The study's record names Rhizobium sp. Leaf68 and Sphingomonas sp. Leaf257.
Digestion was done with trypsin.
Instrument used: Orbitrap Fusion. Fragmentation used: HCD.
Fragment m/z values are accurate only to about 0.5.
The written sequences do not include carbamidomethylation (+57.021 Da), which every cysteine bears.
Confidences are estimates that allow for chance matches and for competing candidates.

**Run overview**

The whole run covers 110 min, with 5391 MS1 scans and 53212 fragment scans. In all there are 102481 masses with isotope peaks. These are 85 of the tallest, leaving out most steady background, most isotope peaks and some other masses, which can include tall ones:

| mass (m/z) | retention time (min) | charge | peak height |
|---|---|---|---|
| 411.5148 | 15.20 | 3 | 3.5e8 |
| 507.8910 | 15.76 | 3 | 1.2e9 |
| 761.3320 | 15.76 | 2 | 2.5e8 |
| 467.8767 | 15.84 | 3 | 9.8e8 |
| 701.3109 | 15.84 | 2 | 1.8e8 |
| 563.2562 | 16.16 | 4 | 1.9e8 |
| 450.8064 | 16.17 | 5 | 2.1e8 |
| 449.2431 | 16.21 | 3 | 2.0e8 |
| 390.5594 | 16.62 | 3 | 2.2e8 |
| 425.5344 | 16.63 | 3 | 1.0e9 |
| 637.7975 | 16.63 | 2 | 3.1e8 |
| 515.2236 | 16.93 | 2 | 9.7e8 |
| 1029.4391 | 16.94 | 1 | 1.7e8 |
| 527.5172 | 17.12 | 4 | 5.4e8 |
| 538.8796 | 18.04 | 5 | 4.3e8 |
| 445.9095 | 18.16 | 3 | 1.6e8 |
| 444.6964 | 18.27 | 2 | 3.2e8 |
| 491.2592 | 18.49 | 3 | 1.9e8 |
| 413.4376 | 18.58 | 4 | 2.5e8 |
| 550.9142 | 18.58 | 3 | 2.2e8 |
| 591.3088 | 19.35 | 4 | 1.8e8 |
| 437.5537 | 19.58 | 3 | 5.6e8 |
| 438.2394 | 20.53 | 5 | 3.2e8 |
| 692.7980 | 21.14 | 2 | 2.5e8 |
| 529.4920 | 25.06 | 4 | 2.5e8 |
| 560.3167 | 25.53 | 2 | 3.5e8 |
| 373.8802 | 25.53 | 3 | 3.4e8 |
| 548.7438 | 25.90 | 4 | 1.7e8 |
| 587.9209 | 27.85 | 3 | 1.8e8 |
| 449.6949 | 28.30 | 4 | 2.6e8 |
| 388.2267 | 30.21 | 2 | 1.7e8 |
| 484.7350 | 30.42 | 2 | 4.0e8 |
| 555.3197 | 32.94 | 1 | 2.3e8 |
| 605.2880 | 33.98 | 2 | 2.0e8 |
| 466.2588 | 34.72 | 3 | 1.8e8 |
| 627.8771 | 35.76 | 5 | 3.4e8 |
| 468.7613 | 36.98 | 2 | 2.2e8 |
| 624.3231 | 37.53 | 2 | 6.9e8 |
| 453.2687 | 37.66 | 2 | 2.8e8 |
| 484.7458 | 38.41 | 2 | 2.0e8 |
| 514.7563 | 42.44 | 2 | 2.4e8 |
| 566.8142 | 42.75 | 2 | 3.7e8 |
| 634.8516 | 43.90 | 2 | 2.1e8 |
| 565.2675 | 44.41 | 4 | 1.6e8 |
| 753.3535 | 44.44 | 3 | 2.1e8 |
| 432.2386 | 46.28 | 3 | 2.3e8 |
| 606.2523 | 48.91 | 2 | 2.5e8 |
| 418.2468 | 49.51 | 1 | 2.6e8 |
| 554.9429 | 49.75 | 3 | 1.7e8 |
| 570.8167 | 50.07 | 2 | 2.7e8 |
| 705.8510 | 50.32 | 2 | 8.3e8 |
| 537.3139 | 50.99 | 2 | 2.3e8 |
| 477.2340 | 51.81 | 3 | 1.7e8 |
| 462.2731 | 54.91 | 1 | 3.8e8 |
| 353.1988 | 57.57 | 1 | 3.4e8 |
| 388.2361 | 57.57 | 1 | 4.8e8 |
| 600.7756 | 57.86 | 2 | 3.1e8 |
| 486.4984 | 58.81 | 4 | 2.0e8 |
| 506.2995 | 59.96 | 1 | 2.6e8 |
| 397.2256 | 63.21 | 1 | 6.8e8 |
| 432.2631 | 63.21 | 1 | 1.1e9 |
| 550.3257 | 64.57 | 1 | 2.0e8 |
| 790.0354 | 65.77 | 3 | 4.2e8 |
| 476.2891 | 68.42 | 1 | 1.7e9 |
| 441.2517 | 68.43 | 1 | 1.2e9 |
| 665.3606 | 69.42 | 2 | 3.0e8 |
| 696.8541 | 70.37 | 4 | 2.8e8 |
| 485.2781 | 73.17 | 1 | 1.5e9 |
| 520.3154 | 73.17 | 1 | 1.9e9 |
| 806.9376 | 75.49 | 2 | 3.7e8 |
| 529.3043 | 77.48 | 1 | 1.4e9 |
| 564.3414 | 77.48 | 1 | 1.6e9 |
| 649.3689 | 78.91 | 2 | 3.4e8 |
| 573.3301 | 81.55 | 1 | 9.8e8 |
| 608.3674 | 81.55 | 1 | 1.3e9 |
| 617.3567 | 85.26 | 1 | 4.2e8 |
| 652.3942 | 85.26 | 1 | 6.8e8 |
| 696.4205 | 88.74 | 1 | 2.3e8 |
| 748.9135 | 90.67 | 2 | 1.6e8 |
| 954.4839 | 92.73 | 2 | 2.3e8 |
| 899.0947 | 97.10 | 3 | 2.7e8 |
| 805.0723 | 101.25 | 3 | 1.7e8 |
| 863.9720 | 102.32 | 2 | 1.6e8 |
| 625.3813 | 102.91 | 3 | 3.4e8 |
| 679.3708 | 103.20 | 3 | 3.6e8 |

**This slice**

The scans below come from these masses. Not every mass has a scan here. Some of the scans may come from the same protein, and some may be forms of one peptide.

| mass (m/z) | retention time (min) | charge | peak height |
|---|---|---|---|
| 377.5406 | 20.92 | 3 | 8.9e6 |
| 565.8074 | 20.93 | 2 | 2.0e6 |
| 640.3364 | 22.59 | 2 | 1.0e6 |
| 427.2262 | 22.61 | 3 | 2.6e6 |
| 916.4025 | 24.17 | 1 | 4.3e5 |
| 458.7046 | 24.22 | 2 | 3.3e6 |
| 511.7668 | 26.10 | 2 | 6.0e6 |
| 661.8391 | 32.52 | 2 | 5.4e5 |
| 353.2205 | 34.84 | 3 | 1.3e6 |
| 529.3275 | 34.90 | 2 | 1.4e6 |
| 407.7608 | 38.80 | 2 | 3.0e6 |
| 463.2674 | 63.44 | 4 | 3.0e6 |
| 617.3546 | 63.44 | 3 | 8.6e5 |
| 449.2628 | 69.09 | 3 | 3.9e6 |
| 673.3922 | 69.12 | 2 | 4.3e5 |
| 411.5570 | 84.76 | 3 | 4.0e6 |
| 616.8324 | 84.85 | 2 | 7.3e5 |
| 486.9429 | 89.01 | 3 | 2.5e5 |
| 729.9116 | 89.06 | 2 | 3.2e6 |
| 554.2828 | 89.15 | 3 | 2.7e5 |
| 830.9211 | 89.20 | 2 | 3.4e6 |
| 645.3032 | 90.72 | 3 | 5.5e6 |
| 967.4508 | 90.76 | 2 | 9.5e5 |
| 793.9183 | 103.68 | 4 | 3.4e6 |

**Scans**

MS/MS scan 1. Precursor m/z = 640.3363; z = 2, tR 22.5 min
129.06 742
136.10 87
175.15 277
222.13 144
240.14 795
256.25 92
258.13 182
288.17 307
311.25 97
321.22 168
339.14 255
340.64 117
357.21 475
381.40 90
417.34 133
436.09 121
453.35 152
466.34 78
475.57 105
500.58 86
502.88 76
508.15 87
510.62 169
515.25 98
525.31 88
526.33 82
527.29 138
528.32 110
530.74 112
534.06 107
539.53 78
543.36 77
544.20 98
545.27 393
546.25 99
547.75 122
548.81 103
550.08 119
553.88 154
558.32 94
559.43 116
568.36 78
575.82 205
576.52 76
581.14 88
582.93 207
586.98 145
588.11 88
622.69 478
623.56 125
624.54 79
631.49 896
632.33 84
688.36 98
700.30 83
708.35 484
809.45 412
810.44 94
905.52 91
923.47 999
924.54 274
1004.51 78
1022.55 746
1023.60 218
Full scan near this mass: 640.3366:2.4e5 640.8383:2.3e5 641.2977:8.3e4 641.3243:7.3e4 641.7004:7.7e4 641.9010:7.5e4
Peptide matches: {"EKVNTYQEIR": "confident, 99%"}
Protein: Trehalose-6-phosphate synthase (N4G62_11910, A0ABU5LSM8, Sphingomonas sanguinis)
What each peak is:
| m/z | ion |
|---|---|
| 175.15 | y1 |
| 288.17 | y2 |
| 417.34 | y3 |
| 545.27 | y4 |
| 708.35 | y5 |
| 809.45 | y6 |
| 923.47 | y7 |
| 1022.55 | y8 |
| 575.82 | y9^2 |
| 258.13 | b2 |
| 357.21 | b3 |
| 527.29 | y4-18 |
| 1004.51 | y8-18 |
| 502.88 | y8-18^2 |
| 240.14 | b2-18 |
| 339.14 | b3-18 |
| 453.35 | y7-18^2 or b4-18 |
| 631.49 | precursor-18^2 |
| 136.10 | imm Y |
| 546.25 | y4 iso1 |
| 810.44 | y6 iso1 |
| 924.54 | y7 iso1 |
| 1023.60 | y8 iso1 |

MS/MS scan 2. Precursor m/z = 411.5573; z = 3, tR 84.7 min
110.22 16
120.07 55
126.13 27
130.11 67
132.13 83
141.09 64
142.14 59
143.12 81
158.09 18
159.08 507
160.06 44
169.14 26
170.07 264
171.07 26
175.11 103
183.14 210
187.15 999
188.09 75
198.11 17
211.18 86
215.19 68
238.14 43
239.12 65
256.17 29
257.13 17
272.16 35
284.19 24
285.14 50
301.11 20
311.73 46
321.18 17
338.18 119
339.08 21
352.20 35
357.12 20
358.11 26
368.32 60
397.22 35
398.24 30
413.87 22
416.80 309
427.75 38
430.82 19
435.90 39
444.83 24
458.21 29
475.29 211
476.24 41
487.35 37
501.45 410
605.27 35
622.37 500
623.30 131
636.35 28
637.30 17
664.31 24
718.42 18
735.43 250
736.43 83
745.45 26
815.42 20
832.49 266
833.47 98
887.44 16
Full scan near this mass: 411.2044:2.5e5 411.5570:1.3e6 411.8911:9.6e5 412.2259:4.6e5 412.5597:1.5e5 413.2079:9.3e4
Peptide matches: {"TLWPLFHYR": "confident, 99%"}
Protein: Trehalose-6-phosphate synthase (N4G62_11910, A0ABU5LSM8, Sphingomonas sanguinis)
What each peak is:
| m/z | ion |
|---|---|
| 175.11 | y1 |
| 338.18 | y2 |
| 475.29 | y3 |
| 238.14 | y3^2 |
| 622.37 | y4 |
| 311.73 | y4^2 |
| 735.43 | y5 |
| 368.32 | y5^2 |
| 832.49 | y6 |
| 416.80 | y6^2 |
| 215.19 | b2 |
| 458.21 | y3-17 |
| 605.27 | y4-17 |
| 187.15 | a2 |
| 120.07 | imm F |
| 159.08 | imm W |
| 476.24 | y3 iso1 |
| 623.30 | y4 iso1 |
| 736.43 | y5 iso1 |
| 833.47 | y6 iso1 |

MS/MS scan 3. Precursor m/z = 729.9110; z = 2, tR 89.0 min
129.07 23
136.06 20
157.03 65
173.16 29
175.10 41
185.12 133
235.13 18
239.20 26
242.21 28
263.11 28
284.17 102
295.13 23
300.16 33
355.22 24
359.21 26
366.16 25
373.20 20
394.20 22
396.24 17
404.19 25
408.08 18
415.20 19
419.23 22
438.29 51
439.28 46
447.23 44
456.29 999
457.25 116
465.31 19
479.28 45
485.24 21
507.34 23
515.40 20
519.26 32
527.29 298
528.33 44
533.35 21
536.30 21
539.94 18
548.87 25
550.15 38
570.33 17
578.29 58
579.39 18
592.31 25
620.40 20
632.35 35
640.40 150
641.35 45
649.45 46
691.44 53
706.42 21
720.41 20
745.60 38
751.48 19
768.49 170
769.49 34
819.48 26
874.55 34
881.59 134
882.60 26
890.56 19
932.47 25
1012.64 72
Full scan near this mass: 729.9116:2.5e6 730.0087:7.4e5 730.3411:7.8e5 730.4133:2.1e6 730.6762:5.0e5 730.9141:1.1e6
Peptide matches: {"ALVYMLQIAPPSR": "confident, 99%"}
Protein: Trehalose-6-phosphate synthase (N4G62_11910, A0ABU5LSM8, Sphingomonas sanguinis)
What each peak is:
| m/z | ion |
|---|---|
| 175.10 | y1 |
| 359.21 | y3 |
| 456.29 | y4 |
| 527.29 | y5 |
| 640.40 | y6 |
| 768.49 | y7 |
| 881.59 | y8 |
| 1012.64 | y9 |
| 185.12 | b2 |
| 284.17 | b3 |
| 447.23 | b4 |
| 578.29 | b5 |
| 691.44 | b6 |
| 819.48 | b7 |
| 932.47 | b8 |
| 438.29 | y4-18 |
| 419.23 | a4 |
| 136.06 | imm Y |
| 457.25 | y4 iso1 |
| 528.33 | y5 iso1 |
| 579.39 | b5 iso1 |
| 641.35 | y6 iso1 |
| 769.49 | y7 iso1 |
| 882.60 | y8 iso1 |

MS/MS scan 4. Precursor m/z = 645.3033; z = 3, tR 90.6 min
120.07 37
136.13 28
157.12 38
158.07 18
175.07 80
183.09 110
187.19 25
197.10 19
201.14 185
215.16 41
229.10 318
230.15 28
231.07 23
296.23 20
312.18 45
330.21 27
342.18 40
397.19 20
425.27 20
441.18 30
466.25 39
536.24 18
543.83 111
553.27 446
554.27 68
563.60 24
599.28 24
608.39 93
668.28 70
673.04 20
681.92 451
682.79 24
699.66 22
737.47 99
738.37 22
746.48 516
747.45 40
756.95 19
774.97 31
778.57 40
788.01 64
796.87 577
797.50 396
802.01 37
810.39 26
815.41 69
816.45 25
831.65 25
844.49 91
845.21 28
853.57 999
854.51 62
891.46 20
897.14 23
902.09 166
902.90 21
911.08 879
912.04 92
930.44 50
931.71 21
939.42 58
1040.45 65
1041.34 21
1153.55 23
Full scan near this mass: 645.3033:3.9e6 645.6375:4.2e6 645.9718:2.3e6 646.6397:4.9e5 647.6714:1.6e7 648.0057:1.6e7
Peptide matches: {"IDLTEFERDFDSGYAR": "confident, 99%"}
Protein: Trehalose-6-phosphate synthase (N4G62_11910, A0ABU5LSM8, Sphingomonas sanguinis)
What each peak is:
| m/z | ion |
|---|---|
| 175.07 | y1 |
| 466.25 | y4 |
| 553.27 | y5 |
| 668.28 | y6 |
| 815.41 | y7 |
| 930.44 | y8 |
| 543.83 | y9^2 |
| 608.39 | y10^2 |
| 681.92 | y11^2 |
| 746.48 | y12^2 |
| 796.87 | y13^2 |
| 853.57 | y14^2 |
| 911.08 | y15^2 |
| 229.10 | b2 |
| 342.18 | b3 |
| 157.12 | y1-18 |
| 599.28 | y10-18^2 |
| 737.47 | y12-18^2 |
| 844.49 | y14-18^2 |
| 902.09 | y15-18^2 |
| 201.14 | a2 |
| 120.07 | imm F |
| 136.13 | imm Y |
| 816.45 | y7 iso1 |

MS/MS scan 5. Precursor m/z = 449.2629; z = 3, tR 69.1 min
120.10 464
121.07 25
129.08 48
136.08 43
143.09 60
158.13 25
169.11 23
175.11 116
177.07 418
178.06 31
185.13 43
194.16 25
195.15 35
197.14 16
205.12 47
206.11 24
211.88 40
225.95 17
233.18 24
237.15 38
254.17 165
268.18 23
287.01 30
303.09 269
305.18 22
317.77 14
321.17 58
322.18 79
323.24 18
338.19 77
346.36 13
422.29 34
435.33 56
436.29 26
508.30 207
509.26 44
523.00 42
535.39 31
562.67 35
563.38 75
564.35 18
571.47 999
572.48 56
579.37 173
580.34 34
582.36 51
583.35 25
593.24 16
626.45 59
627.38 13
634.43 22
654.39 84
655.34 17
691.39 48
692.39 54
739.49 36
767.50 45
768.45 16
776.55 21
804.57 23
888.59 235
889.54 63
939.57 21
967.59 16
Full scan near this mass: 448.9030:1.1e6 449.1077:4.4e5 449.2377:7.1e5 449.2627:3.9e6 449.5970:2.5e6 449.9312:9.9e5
Peptide matches: {"GFPRPVLAGIYR": "confident, 99%"}
Protein: Trehalose-6-phosphate synthase (N4G62_11910, A0ABU5LSM8, Sphingomonas sanguinis)
What each peak is:
| m/z | ion |
|---|---|
| 175.11 | y1 |
| 338.19 | y2 |
| 508.30 | y4 |
| 579.37 | y5 |
| 692.39 | y6 |
| 888.59 | y8 |
| 523.00 | y9^2 |
| 571.47 | y10^2 |
| 205.12 | b2 |
| 654.39 | b6 |
| 767.50 | b7 |
| 158.13 | y1-17 |
| 321.17 | y2-17 |
| 177.07 | a2 |
| 120.10 | imm F |
| 136.08 | imm Y |
| 509.26 | y4 iso1 |
| 580.34 | y5 iso1 |
| 655.34 | b6 iso1 |
| 768.45 | b7 iso1 |
| 889.54 | y8 iso1 |

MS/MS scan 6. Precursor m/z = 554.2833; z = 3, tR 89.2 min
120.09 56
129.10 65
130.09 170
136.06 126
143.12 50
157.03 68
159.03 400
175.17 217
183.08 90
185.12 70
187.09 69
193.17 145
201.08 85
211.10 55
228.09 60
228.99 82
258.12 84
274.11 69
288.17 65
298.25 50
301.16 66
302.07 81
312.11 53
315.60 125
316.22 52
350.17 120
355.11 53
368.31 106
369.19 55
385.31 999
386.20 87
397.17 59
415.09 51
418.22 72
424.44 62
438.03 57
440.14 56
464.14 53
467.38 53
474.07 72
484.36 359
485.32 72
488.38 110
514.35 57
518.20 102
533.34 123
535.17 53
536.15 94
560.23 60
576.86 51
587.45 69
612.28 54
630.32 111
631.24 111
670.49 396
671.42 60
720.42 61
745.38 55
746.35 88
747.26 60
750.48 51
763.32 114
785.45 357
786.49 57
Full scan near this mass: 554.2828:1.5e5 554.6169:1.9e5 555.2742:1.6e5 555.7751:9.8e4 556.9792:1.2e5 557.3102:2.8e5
Peptide matches: {"INGEYADIDWVPIR": "confident, 99%"}
Protein: Trehalose-6-phosphate synthase (N4G62_11910, A0ABU5LSM8, Sphingomonas sanguinis)
What each peak is:
| m/z | ion |
|---|---|
| 175.17 | y1 |
| 288.17 | y2 |
| 385.31 | y3 |
| 193.17 | y3^2 |
| 484.36 | y4 |
| 670.49 | y5 |
| 785.45 | y6 |
| 228.09 | b2 |
| 763.32 | b7 |
| 368.31 | y3-17 |
| 467.38 | y4-17 |
| 211.10 | b2-17 |
| 397.17 | b4-17 |
| 560.23 | b5-17 |
| 745.38 | b7-18 |
| 746.35 | b7-17 |
| 136.06 | imm Y |
| 159.03 | imm W |
| 386.20 | y3 iso1 |
| 485.32 | y4 iso1 |
| 671.42 | y5 iso1 |
| 786.49 | y6 iso1 |

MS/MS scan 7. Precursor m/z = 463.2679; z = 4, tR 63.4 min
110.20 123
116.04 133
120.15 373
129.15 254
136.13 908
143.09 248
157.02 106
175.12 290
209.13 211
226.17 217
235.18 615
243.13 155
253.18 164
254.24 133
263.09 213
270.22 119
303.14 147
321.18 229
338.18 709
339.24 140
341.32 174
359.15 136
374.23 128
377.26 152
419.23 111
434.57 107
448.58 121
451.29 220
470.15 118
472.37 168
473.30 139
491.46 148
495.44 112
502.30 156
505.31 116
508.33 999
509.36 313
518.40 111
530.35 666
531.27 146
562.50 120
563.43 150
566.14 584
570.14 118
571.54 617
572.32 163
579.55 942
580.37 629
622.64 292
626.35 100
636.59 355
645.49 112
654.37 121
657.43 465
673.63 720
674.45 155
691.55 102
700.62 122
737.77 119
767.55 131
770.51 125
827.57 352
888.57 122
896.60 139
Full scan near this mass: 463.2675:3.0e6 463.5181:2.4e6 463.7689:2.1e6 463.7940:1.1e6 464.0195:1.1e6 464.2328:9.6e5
Relative to scan 5, this peptide measures about 504.28 Da heavier. Recurring here: that scan's y1, y2, y4, y8 and y10^2.
Peptide matches: {"YVNKGFPRPVLAGIYR": "confident, 99%"}
Protein: Trehalose-6-phosphate synthase (N4G62_11910, A0ABU5LSM8, Sphingomonas sanguinis)
What each peak is:
| m/z | ion |
|---|---|
| 175.12 | y1 |
| 338.18 | y2 |
| 451.29 | y3 |
| 226.17 | y3^2 |
| 508.33 | y4 |
| 888.57 | y8 |
| 571.54 | y10^2 |
| 673.63 | y12^2 |
| 737.77 | y13^2 |
| 263.09 | b2 |
| 377.26 | b3 |
| 505.31 | b4 |
| 253.18 | b4^2 |
| 530.35 | b9^2 |
| 636.59 | b11^2 |
| 700.62 | b13^2 |
| 321.18 | y2-17 |
| 359.15 | b3-18 |
| 235.18 | a2 |
| 120.15 | imm F |
| 136.13 | imm Y |
| 509.36 | y4 iso1 |

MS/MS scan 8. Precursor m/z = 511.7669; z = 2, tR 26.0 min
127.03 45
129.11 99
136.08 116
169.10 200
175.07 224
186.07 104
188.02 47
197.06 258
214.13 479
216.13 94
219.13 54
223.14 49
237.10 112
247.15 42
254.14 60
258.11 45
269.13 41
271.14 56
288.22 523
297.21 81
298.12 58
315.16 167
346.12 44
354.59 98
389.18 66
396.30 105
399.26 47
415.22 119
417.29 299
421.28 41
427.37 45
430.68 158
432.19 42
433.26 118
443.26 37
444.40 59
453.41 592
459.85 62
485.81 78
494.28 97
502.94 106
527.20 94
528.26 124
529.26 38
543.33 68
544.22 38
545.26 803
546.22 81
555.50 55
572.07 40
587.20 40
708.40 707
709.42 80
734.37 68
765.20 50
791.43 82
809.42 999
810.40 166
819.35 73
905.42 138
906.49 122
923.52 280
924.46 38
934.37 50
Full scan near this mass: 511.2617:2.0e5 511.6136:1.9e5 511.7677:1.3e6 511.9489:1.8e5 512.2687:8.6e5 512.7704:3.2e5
Against scan 1, this peptide measures about 257.14 Da lighter. Shared peaks include scan 1's y1, y2, y3, y4, y5, y6 and y7.
Peptide matches: {"VNTYQEIR": "confident, 99%"}
Protein: Trehalose-6-phosphate synthase (N4G62_11910, A0ABU5LSM8, Sphingomonas sanguinis)
What each peak is:
| m/z | ion |
|---|---|
| 175.07 | y1 |
| 288.22 | y2 |
| 417.29 | y3 |
| 545.26 | y4 |
| 708.40 | y5 |
| 809.42 | y6 |
| 923.52 | y7 |
| 214.13 | b2 |
| 315.16 | b3 |
| 271.14 | y2-17 |
| 399.26 | y3-18 |
| 528.26 | y4-17 |
| 791.43 | y6-18 |
| 396.30 | y6-18^2 |
| 905.42 | y7-18 |
| 453.41 | y7-18^2 |
| 197.06 | b2-17 |
| 297.21 | b3-18 |
| 186.07 | a2 |
| 502.94 | precursor-18^2 |
| 136.08 | imm Y |
| 529.26 | y4-17 iso1 |
| 546.22 | y4 iso1 |
| 709.42 | y5 iso1 |
| 810.40 | y6 iso1 |
| 924.46 | y7 iso1 |

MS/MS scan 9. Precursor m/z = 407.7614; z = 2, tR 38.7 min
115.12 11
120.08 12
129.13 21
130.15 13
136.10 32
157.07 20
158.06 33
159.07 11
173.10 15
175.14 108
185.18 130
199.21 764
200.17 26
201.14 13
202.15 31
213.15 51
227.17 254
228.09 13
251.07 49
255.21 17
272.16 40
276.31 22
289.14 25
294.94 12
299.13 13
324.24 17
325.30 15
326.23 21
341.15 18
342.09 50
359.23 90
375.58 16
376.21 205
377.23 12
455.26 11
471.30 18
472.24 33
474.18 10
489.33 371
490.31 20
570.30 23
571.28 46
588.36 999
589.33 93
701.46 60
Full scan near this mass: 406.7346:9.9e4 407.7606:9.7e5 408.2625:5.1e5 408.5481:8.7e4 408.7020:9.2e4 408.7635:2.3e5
Peptide matches: {"LIVISNR": "confident, 99%"}
Protein: Trehalose-6-phosphate synthase (N4G62_11910, A0ABU5LSM8, Sphingomonas sanguinis)
What each peak is:
| m/z | ion |
|---|---|
| 175.14 | y1 |
| 289.14 | y2 |
| 376.21 | y3 |
| 489.33 | y4 |
| 588.36 | y5 |
| 701.46 | y6 |
| 227.17 | b2 |
| 326.23 | b3 |
| 158.06 | y1-17 |
| 272.16 | y2-17 |
| 359.23 | y3-17 |
| 472.24 | y4-17 |
| 570.30 | y5-18 |
| 571.28 | y5-17 |
| 199.21 | a2 |
| 377.23 | y3 iso1 |
| 490.31 | y4 iso1 |
| 589.33 | y5 iso1 |

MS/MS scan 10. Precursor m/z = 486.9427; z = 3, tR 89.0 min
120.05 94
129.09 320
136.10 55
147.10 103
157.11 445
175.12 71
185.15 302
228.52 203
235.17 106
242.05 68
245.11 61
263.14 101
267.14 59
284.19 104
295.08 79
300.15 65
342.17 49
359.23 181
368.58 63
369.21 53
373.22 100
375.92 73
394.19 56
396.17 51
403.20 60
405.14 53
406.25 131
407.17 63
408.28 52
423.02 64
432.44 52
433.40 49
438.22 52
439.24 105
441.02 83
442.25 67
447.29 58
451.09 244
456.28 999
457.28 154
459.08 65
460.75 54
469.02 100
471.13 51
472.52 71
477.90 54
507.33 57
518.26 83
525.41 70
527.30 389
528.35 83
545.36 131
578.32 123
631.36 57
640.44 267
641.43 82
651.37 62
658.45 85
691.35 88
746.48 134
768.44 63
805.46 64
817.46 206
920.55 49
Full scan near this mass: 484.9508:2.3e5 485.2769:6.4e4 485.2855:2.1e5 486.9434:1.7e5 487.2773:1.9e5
Same neutral mass as scan 3, at another charge and at about the same time. The peaks in common include that scan's b5, b6, y1, y3, y4, y5, y6 and y7.
Peptide matches: {"ALVYMLQIAPPSR": "confident, 99%"}
Protein: Trehalose-6-phosphate synthase (N4G62_11910, A0ABU5LSM8, Sphingomonas sanguinis)
What each peak is:
| m/z | ion |
|---|---|
| 175.12 | y1 |
| 359.23 | y3 |
| 456.28 | y4 |
| 527.30 | y5 |
| 640.44 | y6 |
| 768.44 | y7 |
| 185.15 | b2 |
| 284.19 | b3 |
| 447.29 | b4 |
| 578.32 | b5 |
| 691.35 | b6 |
| 245.11 | y2-17 |
| 342.17 | y3-17 |
| 438.22 | y4-18 |
| 439.24 | y4-17 |
| 157.11 | a2 or y1-18 |
| 136.10 | imm Y |
| 457.28 | y4 iso1 |
| 528.35 | y5 iso1 |
| 641.43 | y6 iso1 |

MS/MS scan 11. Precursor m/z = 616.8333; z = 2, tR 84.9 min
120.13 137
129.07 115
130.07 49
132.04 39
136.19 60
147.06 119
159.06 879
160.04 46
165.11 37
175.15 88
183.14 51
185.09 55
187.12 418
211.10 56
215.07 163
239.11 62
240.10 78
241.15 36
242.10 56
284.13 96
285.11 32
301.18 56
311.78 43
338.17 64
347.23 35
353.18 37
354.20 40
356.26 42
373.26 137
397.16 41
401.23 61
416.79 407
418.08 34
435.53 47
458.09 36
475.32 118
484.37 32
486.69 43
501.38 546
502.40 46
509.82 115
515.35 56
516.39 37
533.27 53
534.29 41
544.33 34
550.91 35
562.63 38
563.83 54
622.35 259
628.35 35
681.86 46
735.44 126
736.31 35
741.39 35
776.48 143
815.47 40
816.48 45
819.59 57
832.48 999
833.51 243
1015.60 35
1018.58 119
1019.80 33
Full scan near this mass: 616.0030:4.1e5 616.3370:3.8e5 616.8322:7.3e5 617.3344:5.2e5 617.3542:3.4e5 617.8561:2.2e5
Same neutral mass as scan 2, at another charge and at about the same time. Recurring here: that scan's y1, y2, y3, y4, y4^2, y5, y6 and y6^2.
Peptide matches: {"TLWPLFHYR": "confident, 99%"}
Protein: Trehalose-6-phosphate synthase (N4G62_11910, A0ABU5LSM8, Sphingomonas sanguinis)
What each peak is:
| m/z | ion |
|---|---|
| 175.15 | y1 |
| 338.17 | y2 |
| 475.32 | y3 |
| 622.35 | y4 |
| 311.78 | y4^2 |
| 735.44 | y5 |
| 832.48 | y6 |
| 416.79 | y6^2 |
| 1018.58 | y7 |
| 509.82 | y7^2 |
| 215.07 | b2 |
| 401.23 | b3 |
| 815.47 | y6-17 |
| 187.12 | a2 |
| 373.26 | a3 |
| 120.13 | imm F |
| 136.19 | imm Y |
| 159.06 | imm W |
| 736.31 | y5 iso1 |
| 833.51 | y6 iso1 |

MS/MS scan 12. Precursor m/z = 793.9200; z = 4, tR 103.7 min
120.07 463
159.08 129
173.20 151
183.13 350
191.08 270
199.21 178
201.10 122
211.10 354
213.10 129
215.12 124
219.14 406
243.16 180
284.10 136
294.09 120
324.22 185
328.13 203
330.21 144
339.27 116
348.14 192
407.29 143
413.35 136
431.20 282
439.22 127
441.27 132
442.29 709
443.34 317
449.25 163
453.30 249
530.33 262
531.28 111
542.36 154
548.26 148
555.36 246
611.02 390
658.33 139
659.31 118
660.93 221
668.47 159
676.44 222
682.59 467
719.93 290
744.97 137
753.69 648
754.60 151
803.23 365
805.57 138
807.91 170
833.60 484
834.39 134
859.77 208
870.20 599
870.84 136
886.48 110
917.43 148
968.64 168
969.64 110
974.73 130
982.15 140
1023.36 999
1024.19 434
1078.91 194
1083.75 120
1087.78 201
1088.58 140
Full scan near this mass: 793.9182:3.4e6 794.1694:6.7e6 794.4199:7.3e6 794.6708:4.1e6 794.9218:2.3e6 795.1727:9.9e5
Peptide matches: {"FAETVQPLIEPDDLVWVHDYHLIPLGR": "confident, 99%"}
Protein: Trehalose-6-phosphate synthase (N4G62_11910, A0ABU5LSM8, Sphingomonas sanguinis)
What each peak is:
| m/z | ion |
|---|---|
| 173.20 | y3^2 |
| 442.29 | y4 |
| 555.36 | y5 |
| 668.47 | y6 |
| 805.57 | y7 |
| 968.64 | y8 |
| 1083.75 | y9 |
| 542.36 | y9^2 |
| 611.02 | y10^2 |
| 753.69 | y12^2 |
| 803.23 | y13^2 |
| 859.77 | y14^2 |
| 917.43 | y15^2 |
| 974.73 | y16^2 |
| 1023.36 | y17^2 |
| 682.59 | y17^3 |
| 1087.78 | y18^2 |
| 833.60 | y21^3 |
| 219.14 | b2 |
| 348.14 | b3 |
| 449.25 | b4 |
| 548.26 | b5 |
| 676.44 | b6 |
| 886.48 | b8 |
| 215.12 | y2-17 |
| 201.10 | b2-18 |
| 330.21 | b3-18 |
| 431.20 | b4-18 |
| 658.33 | b6-18 |
| 191.08 | a2 |
| 120.07 | imm F |
| 159.08 | imm W |
| 969.64 | y8 iso1 |

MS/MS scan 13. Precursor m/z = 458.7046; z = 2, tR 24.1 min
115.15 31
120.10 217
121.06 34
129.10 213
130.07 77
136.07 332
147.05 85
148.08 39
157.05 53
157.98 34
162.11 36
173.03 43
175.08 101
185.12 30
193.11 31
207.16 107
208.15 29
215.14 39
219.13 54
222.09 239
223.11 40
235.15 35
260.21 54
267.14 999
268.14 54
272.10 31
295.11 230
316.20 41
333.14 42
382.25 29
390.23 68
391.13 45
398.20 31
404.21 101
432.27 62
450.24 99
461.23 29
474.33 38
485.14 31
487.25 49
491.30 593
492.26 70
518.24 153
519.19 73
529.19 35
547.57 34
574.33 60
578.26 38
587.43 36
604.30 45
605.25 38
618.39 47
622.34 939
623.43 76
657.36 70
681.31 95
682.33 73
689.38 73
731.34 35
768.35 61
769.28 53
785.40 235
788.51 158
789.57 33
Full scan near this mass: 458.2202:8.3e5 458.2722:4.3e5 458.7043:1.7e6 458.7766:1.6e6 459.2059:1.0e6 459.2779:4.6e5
Peptide matches: {"MYMSATGR": "confident, 99%"}
Protein: Trehalose-6-phosphate synthase (N4G62_11910, A0ABU5LSM8, Sphingomonas sanguinis)
What each peak is:
| m/z | ion |
|---|---|
| 175.08 | y1 |
| 333.14 | y3 |
| 404.21 | y4 |
| 491.30 | y5 |
| 622.34 | y6 |
| 785.40 | y7 |
| 295.11 | b2 |
| 215.14 | y2-17 |
| 316.20 | y3-17 |
| 604.30 | y6-18 |
| 768.35 | y7-17 |
| 267.14 | a2 |
| 398.20 | a3 |
| 136.07 | imm Y |
| 492.26 | y5 iso1 |
| 623.43 | y6 iso1 |

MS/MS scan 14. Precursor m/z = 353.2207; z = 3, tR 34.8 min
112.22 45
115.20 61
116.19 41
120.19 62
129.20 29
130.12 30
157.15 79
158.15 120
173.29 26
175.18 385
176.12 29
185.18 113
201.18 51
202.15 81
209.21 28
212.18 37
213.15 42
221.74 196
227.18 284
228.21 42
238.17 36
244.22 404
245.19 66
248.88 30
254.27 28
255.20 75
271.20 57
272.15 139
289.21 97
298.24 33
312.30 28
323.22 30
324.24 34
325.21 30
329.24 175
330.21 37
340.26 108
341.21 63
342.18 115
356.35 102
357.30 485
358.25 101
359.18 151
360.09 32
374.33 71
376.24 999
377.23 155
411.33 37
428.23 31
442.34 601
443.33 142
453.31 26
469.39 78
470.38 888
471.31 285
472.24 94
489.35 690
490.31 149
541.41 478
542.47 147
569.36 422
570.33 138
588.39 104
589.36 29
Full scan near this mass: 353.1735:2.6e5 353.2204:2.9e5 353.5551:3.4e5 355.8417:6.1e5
Compared with scan 9, this peptide measures about 243.13 Da heavier. The peaks in common include scan 9's y1, y2, y3, y4 and y5. Moved by the same mass: scan 9's b2 to 470.38 (b4 here), b3 to 569.36 (b5 here).
Peptide matches: {"SRLIVISNR": "confident, 99%"}
Protein: Trehalose-6-phosphate synthase (N4G62_11910, A0ABU5LSM8, Sphingomonas sanguinis)
What each peak is:
| m/z | ion |
|---|---|
| 175.18 | y1 |
| 289.21 | y2 |
| 376.24 | y3 |
| 489.35 | y4 |
| 588.39 | y5 |
| 244.22 | b2 |
| 357.30 | b3 |
| 470.38 | b4 |
| 569.36 | b5 |
| 442.34 | b8^2 |
| 157.15 | y1-18 |
| 158.15 | y1-17 |
| 271.20 | y2-18 |
| 272.15 | y2-17 |
| 359.18 | y3-17 |
| 340.26 | b3-17 |
| 329.24 | a3 |
| 342.18 | b6^2 or y6-18^2 |
| 360.09 | y3-17 iso1 |
| 377.23 | y3 iso1 |
| 471.31 | b4 iso1 |
| 490.31 | y4 iso1 |
| 570.33 | b5 iso1 |
| 589.36 | y5 iso1 |

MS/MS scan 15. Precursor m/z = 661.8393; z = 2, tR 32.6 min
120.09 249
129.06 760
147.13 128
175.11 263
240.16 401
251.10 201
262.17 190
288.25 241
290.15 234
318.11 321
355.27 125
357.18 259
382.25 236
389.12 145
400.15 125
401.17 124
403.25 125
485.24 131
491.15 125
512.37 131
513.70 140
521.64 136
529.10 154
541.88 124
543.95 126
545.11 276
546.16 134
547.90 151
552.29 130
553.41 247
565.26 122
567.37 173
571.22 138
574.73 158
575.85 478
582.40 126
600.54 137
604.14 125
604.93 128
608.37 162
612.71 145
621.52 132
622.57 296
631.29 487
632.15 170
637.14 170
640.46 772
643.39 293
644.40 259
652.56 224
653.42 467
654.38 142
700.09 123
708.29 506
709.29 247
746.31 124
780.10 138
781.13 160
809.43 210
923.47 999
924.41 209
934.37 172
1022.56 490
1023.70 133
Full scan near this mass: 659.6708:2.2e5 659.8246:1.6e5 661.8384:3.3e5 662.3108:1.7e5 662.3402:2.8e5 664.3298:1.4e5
Relative to scan 1, the neutral mass is about 43.01 Da heavier. Shared peaks include scan 1's y1, y2, y5, y6, y7, y8 and y9^2. Moved by the same mass: that scan's b3 to 400.15.
Peptide matches: {"[Carbamyl]-EKVNTYQEIR": "possible, 50%"}
Protein: Trehalose-6-phosphate synthase (N4G62_11910, A0ABU5LSM8, Sphingomonas sanguinis), if the peptide is right
What each peak is:
| m/z | ion |
|---|---|
| 175.11 | y1 |
| 288.25 | y2 |
| 708.29 | y5 |
| 809.43 | y6 |
| 923.47 | y7 |
| 1022.56 | y8 |
| 575.85 | y9^2 |
| 400.15 | b3 |
| 382.25 | b3-18 |
| 709.29 | y5 iso1 |
| 924.41 | y7 iso1 |
| 1023.70 | y8 iso1 |

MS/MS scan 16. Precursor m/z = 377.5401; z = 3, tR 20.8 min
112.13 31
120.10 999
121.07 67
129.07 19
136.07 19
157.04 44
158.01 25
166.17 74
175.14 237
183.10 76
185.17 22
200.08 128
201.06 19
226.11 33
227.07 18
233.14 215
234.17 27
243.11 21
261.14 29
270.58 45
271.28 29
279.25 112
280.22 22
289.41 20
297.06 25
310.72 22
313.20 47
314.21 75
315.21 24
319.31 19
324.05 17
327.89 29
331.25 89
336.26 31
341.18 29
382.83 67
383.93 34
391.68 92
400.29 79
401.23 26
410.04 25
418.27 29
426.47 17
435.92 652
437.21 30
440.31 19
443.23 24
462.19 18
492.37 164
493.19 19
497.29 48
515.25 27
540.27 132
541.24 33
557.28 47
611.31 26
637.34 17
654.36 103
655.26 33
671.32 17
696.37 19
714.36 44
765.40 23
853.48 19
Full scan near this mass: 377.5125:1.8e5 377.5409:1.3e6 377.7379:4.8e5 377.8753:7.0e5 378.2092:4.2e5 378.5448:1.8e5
Peptide matches: {"FLAQNPERR": "confident, 99%"}
Protein: Trehalose-6-phosphate synthase (N4G62_11910, A0ABU5LSM8, Sphingomonas sanguinis)
What each peak is:
| m/z | ion |
|---|---|
| 175.14 | y1 |
| 331.25 | y2 |
| 279.25 | y4^2 |
| 400.29 | y6^2 |
| 435.92 | y7^2 |
| 492.37 | y8^2 |
| 261.14 | b2 |
| 313.20 | y2-18 |
| 540.27 | y4-17 |
| 233.14 | a2 |
| 654.36 | y5-17 or b6-17 |
| 120.10 | imm F |
| 541.24 | y4-17 iso1 |

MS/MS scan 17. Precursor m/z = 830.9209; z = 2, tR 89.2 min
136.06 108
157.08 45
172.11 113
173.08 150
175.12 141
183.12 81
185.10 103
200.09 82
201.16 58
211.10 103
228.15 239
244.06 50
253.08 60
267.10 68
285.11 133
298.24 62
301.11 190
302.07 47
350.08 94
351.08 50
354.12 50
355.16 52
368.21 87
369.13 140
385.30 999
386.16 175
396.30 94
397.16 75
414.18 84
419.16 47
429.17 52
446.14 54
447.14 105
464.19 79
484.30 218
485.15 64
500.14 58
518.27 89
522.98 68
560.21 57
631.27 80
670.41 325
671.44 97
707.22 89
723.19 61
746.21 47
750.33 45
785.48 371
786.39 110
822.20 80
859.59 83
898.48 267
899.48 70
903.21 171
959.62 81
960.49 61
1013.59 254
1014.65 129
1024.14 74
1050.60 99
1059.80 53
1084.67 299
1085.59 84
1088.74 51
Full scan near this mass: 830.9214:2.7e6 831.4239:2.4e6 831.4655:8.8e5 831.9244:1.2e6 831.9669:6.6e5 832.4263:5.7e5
The same neutral mass as scan 6, at another charge and at about the same time. The peaks in common include scan 6's b2, y1, y3, y4, y5 and y6.
Peptide matches: {"INGEYADIDWVPIR": "confident, 99%"}
Protein: Trehalose-6-phosphate synthase (N4G62_11910, A0ABU5LSM8, Sphingomonas sanguinis)
What each peak is:
| m/z | ion |
|---|---|
| 175.12 | y1 |
| 385.30 | y3 |
| 484.30 | y4 |
| 670.41 | y5 |
| 785.48 | y6 |
| 898.48 | y7 |
| 1013.59 | y8 |
| 1084.67 | y9 |
| 228.15 | b2 |
| 285.11 | b3 |
| 414.18 | b4 |
| 157.08 | y1-18 |
| 368.21 | y3-17 |
| 211.10 | b2-17 |
| 267.10 | b3-18 |
| 396.30 | b4-18 |
| 560.21 | b5-17 |
| 631.27 | b6-17 |
| 746.21 | b7-17 |
| 200.09 | a2 |
| 822.20 | precursor-18^2 |
| 136.06 | imm Y |
| 386.16 | y3 iso1 |
| 485.15 | y4 iso1 |
| 671.44 | y5 iso1 |
| 786.39 | y6 iso1 |
| 899.48 | y7 iso1 |
| 1014.65 | y8 iso1 |
| 1085.59 | y9 iso1 |

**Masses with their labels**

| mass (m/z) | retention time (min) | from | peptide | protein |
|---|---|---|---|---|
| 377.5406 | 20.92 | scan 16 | FLAQNPERR | Trehalose-6-phosphate synthase (A0ABU5LSM8) |
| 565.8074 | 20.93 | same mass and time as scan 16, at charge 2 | FLAQNPERR | Trehalose-6-phosphate synthase (A0ABU5LSM8) |
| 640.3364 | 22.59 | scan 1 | EKVNTYQEIR | Trehalose-6-phosphate synthase (A0ABU5LSM8) |
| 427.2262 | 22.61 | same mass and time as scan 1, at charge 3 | EKVNTYQEIR | Trehalose-6-phosphate synthase (A0ABU5LSM8) |
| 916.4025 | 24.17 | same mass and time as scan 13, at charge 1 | MYMSATGR | Trehalose-6-phosphate synthase (A0ABU5LSM8) |
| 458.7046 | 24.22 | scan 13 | MYMSATGR | Trehalose-6-phosphate synthase (A0ABU5LSM8) |
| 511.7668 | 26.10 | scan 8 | VNTYQEIR | Trehalose-6-phosphate synthase (A0ABU5LSM8) |
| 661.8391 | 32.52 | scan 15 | [Carbamyl]-EKVNTYQEIR (uncertain) | Trehalose-6-phosphate synthase (A0ABU5LSM8), if the peptide is right |
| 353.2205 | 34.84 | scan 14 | SRLIVISNR | Trehalose-6-phosphate synthase (A0ABU5LSM8) |
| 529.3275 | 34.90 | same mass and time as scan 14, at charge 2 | SRLIVISNR | Trehalose-6-phosphate synthase (A0ABU5LSM8) |
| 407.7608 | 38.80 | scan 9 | LIVISNR | Trehalose-6-phosphate synthase (A0ABU5LSM8) |
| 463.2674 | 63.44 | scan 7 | YVNKGFPRPVLAGIYR | Trehalose-6-phosphate synthase (A0ABU5LSM8) |
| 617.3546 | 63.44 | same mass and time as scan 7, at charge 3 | YVNKGFPRPVLAGIYR | Trehalose-6-phosphate synthase (A0ABU5LSM8) |
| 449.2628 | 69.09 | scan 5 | GFPRPVLAGIYR | Trehalose-6-phosphate synthase (A0ABU5LSM8) |
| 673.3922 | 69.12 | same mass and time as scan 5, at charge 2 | GFPRPVLAGIYR | Trehalose-6-phosphate synthase (A0ABU5LSM8) |
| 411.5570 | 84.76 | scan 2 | TLWPLFHYR | Trehalose-6-phosphate synthase (A0ABU5LSM8) |
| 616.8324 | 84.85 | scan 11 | TLWPLFHYR | Trehalose-6-phosphate synthase (A0ABU5LSM8) |
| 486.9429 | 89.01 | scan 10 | ALVYMLQIAPPSR | Trehalose-6-phosphate synthase (A0ABU5LSM8) |
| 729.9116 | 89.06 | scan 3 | ALVYMLQIAPPSR | Trehalose-6-phosphate synthase (A0ABU5LSM8) |
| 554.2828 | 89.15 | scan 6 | INGEYADIDWVPIR | Trehalose-6-phosphate synthase (A0ABU5LSM8) |
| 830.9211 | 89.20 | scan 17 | INGEYADIDWVPIR | Trehalose-6-phosphate synthase (A0ABU5LSM8) |
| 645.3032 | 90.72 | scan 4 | IDLTEFERDFDSGYAR | Trehalose-6-phosphate synthase (A0ABU5LSM8) |
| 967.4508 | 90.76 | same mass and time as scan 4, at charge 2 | IDLTEFERDFDSGYAR | Trehalose-6-phosphate synthase (A0ABU5LSM8) |
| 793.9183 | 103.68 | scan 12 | FAETVQPLIEPDDLVWVHDYHLIPLGR | Trehalose-6-phosphate synthase (A0ABU5LSM8) |

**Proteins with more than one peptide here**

- Scans 1, 2, 3, 4, 5, 6, 7, 8, 9, 10, 11, 12, 13, 14, 16 and 17: 13 peptides of Trehalose-6-phosphate synthase (N4G62_11910, A0ABU5LSM8, Sphingomonas sanguinis). These scans cover residues 2-10, 86-110, 115-141, 251-258, 283-314 and 324-353 of its 471 residues. Scan 15 may belong here too.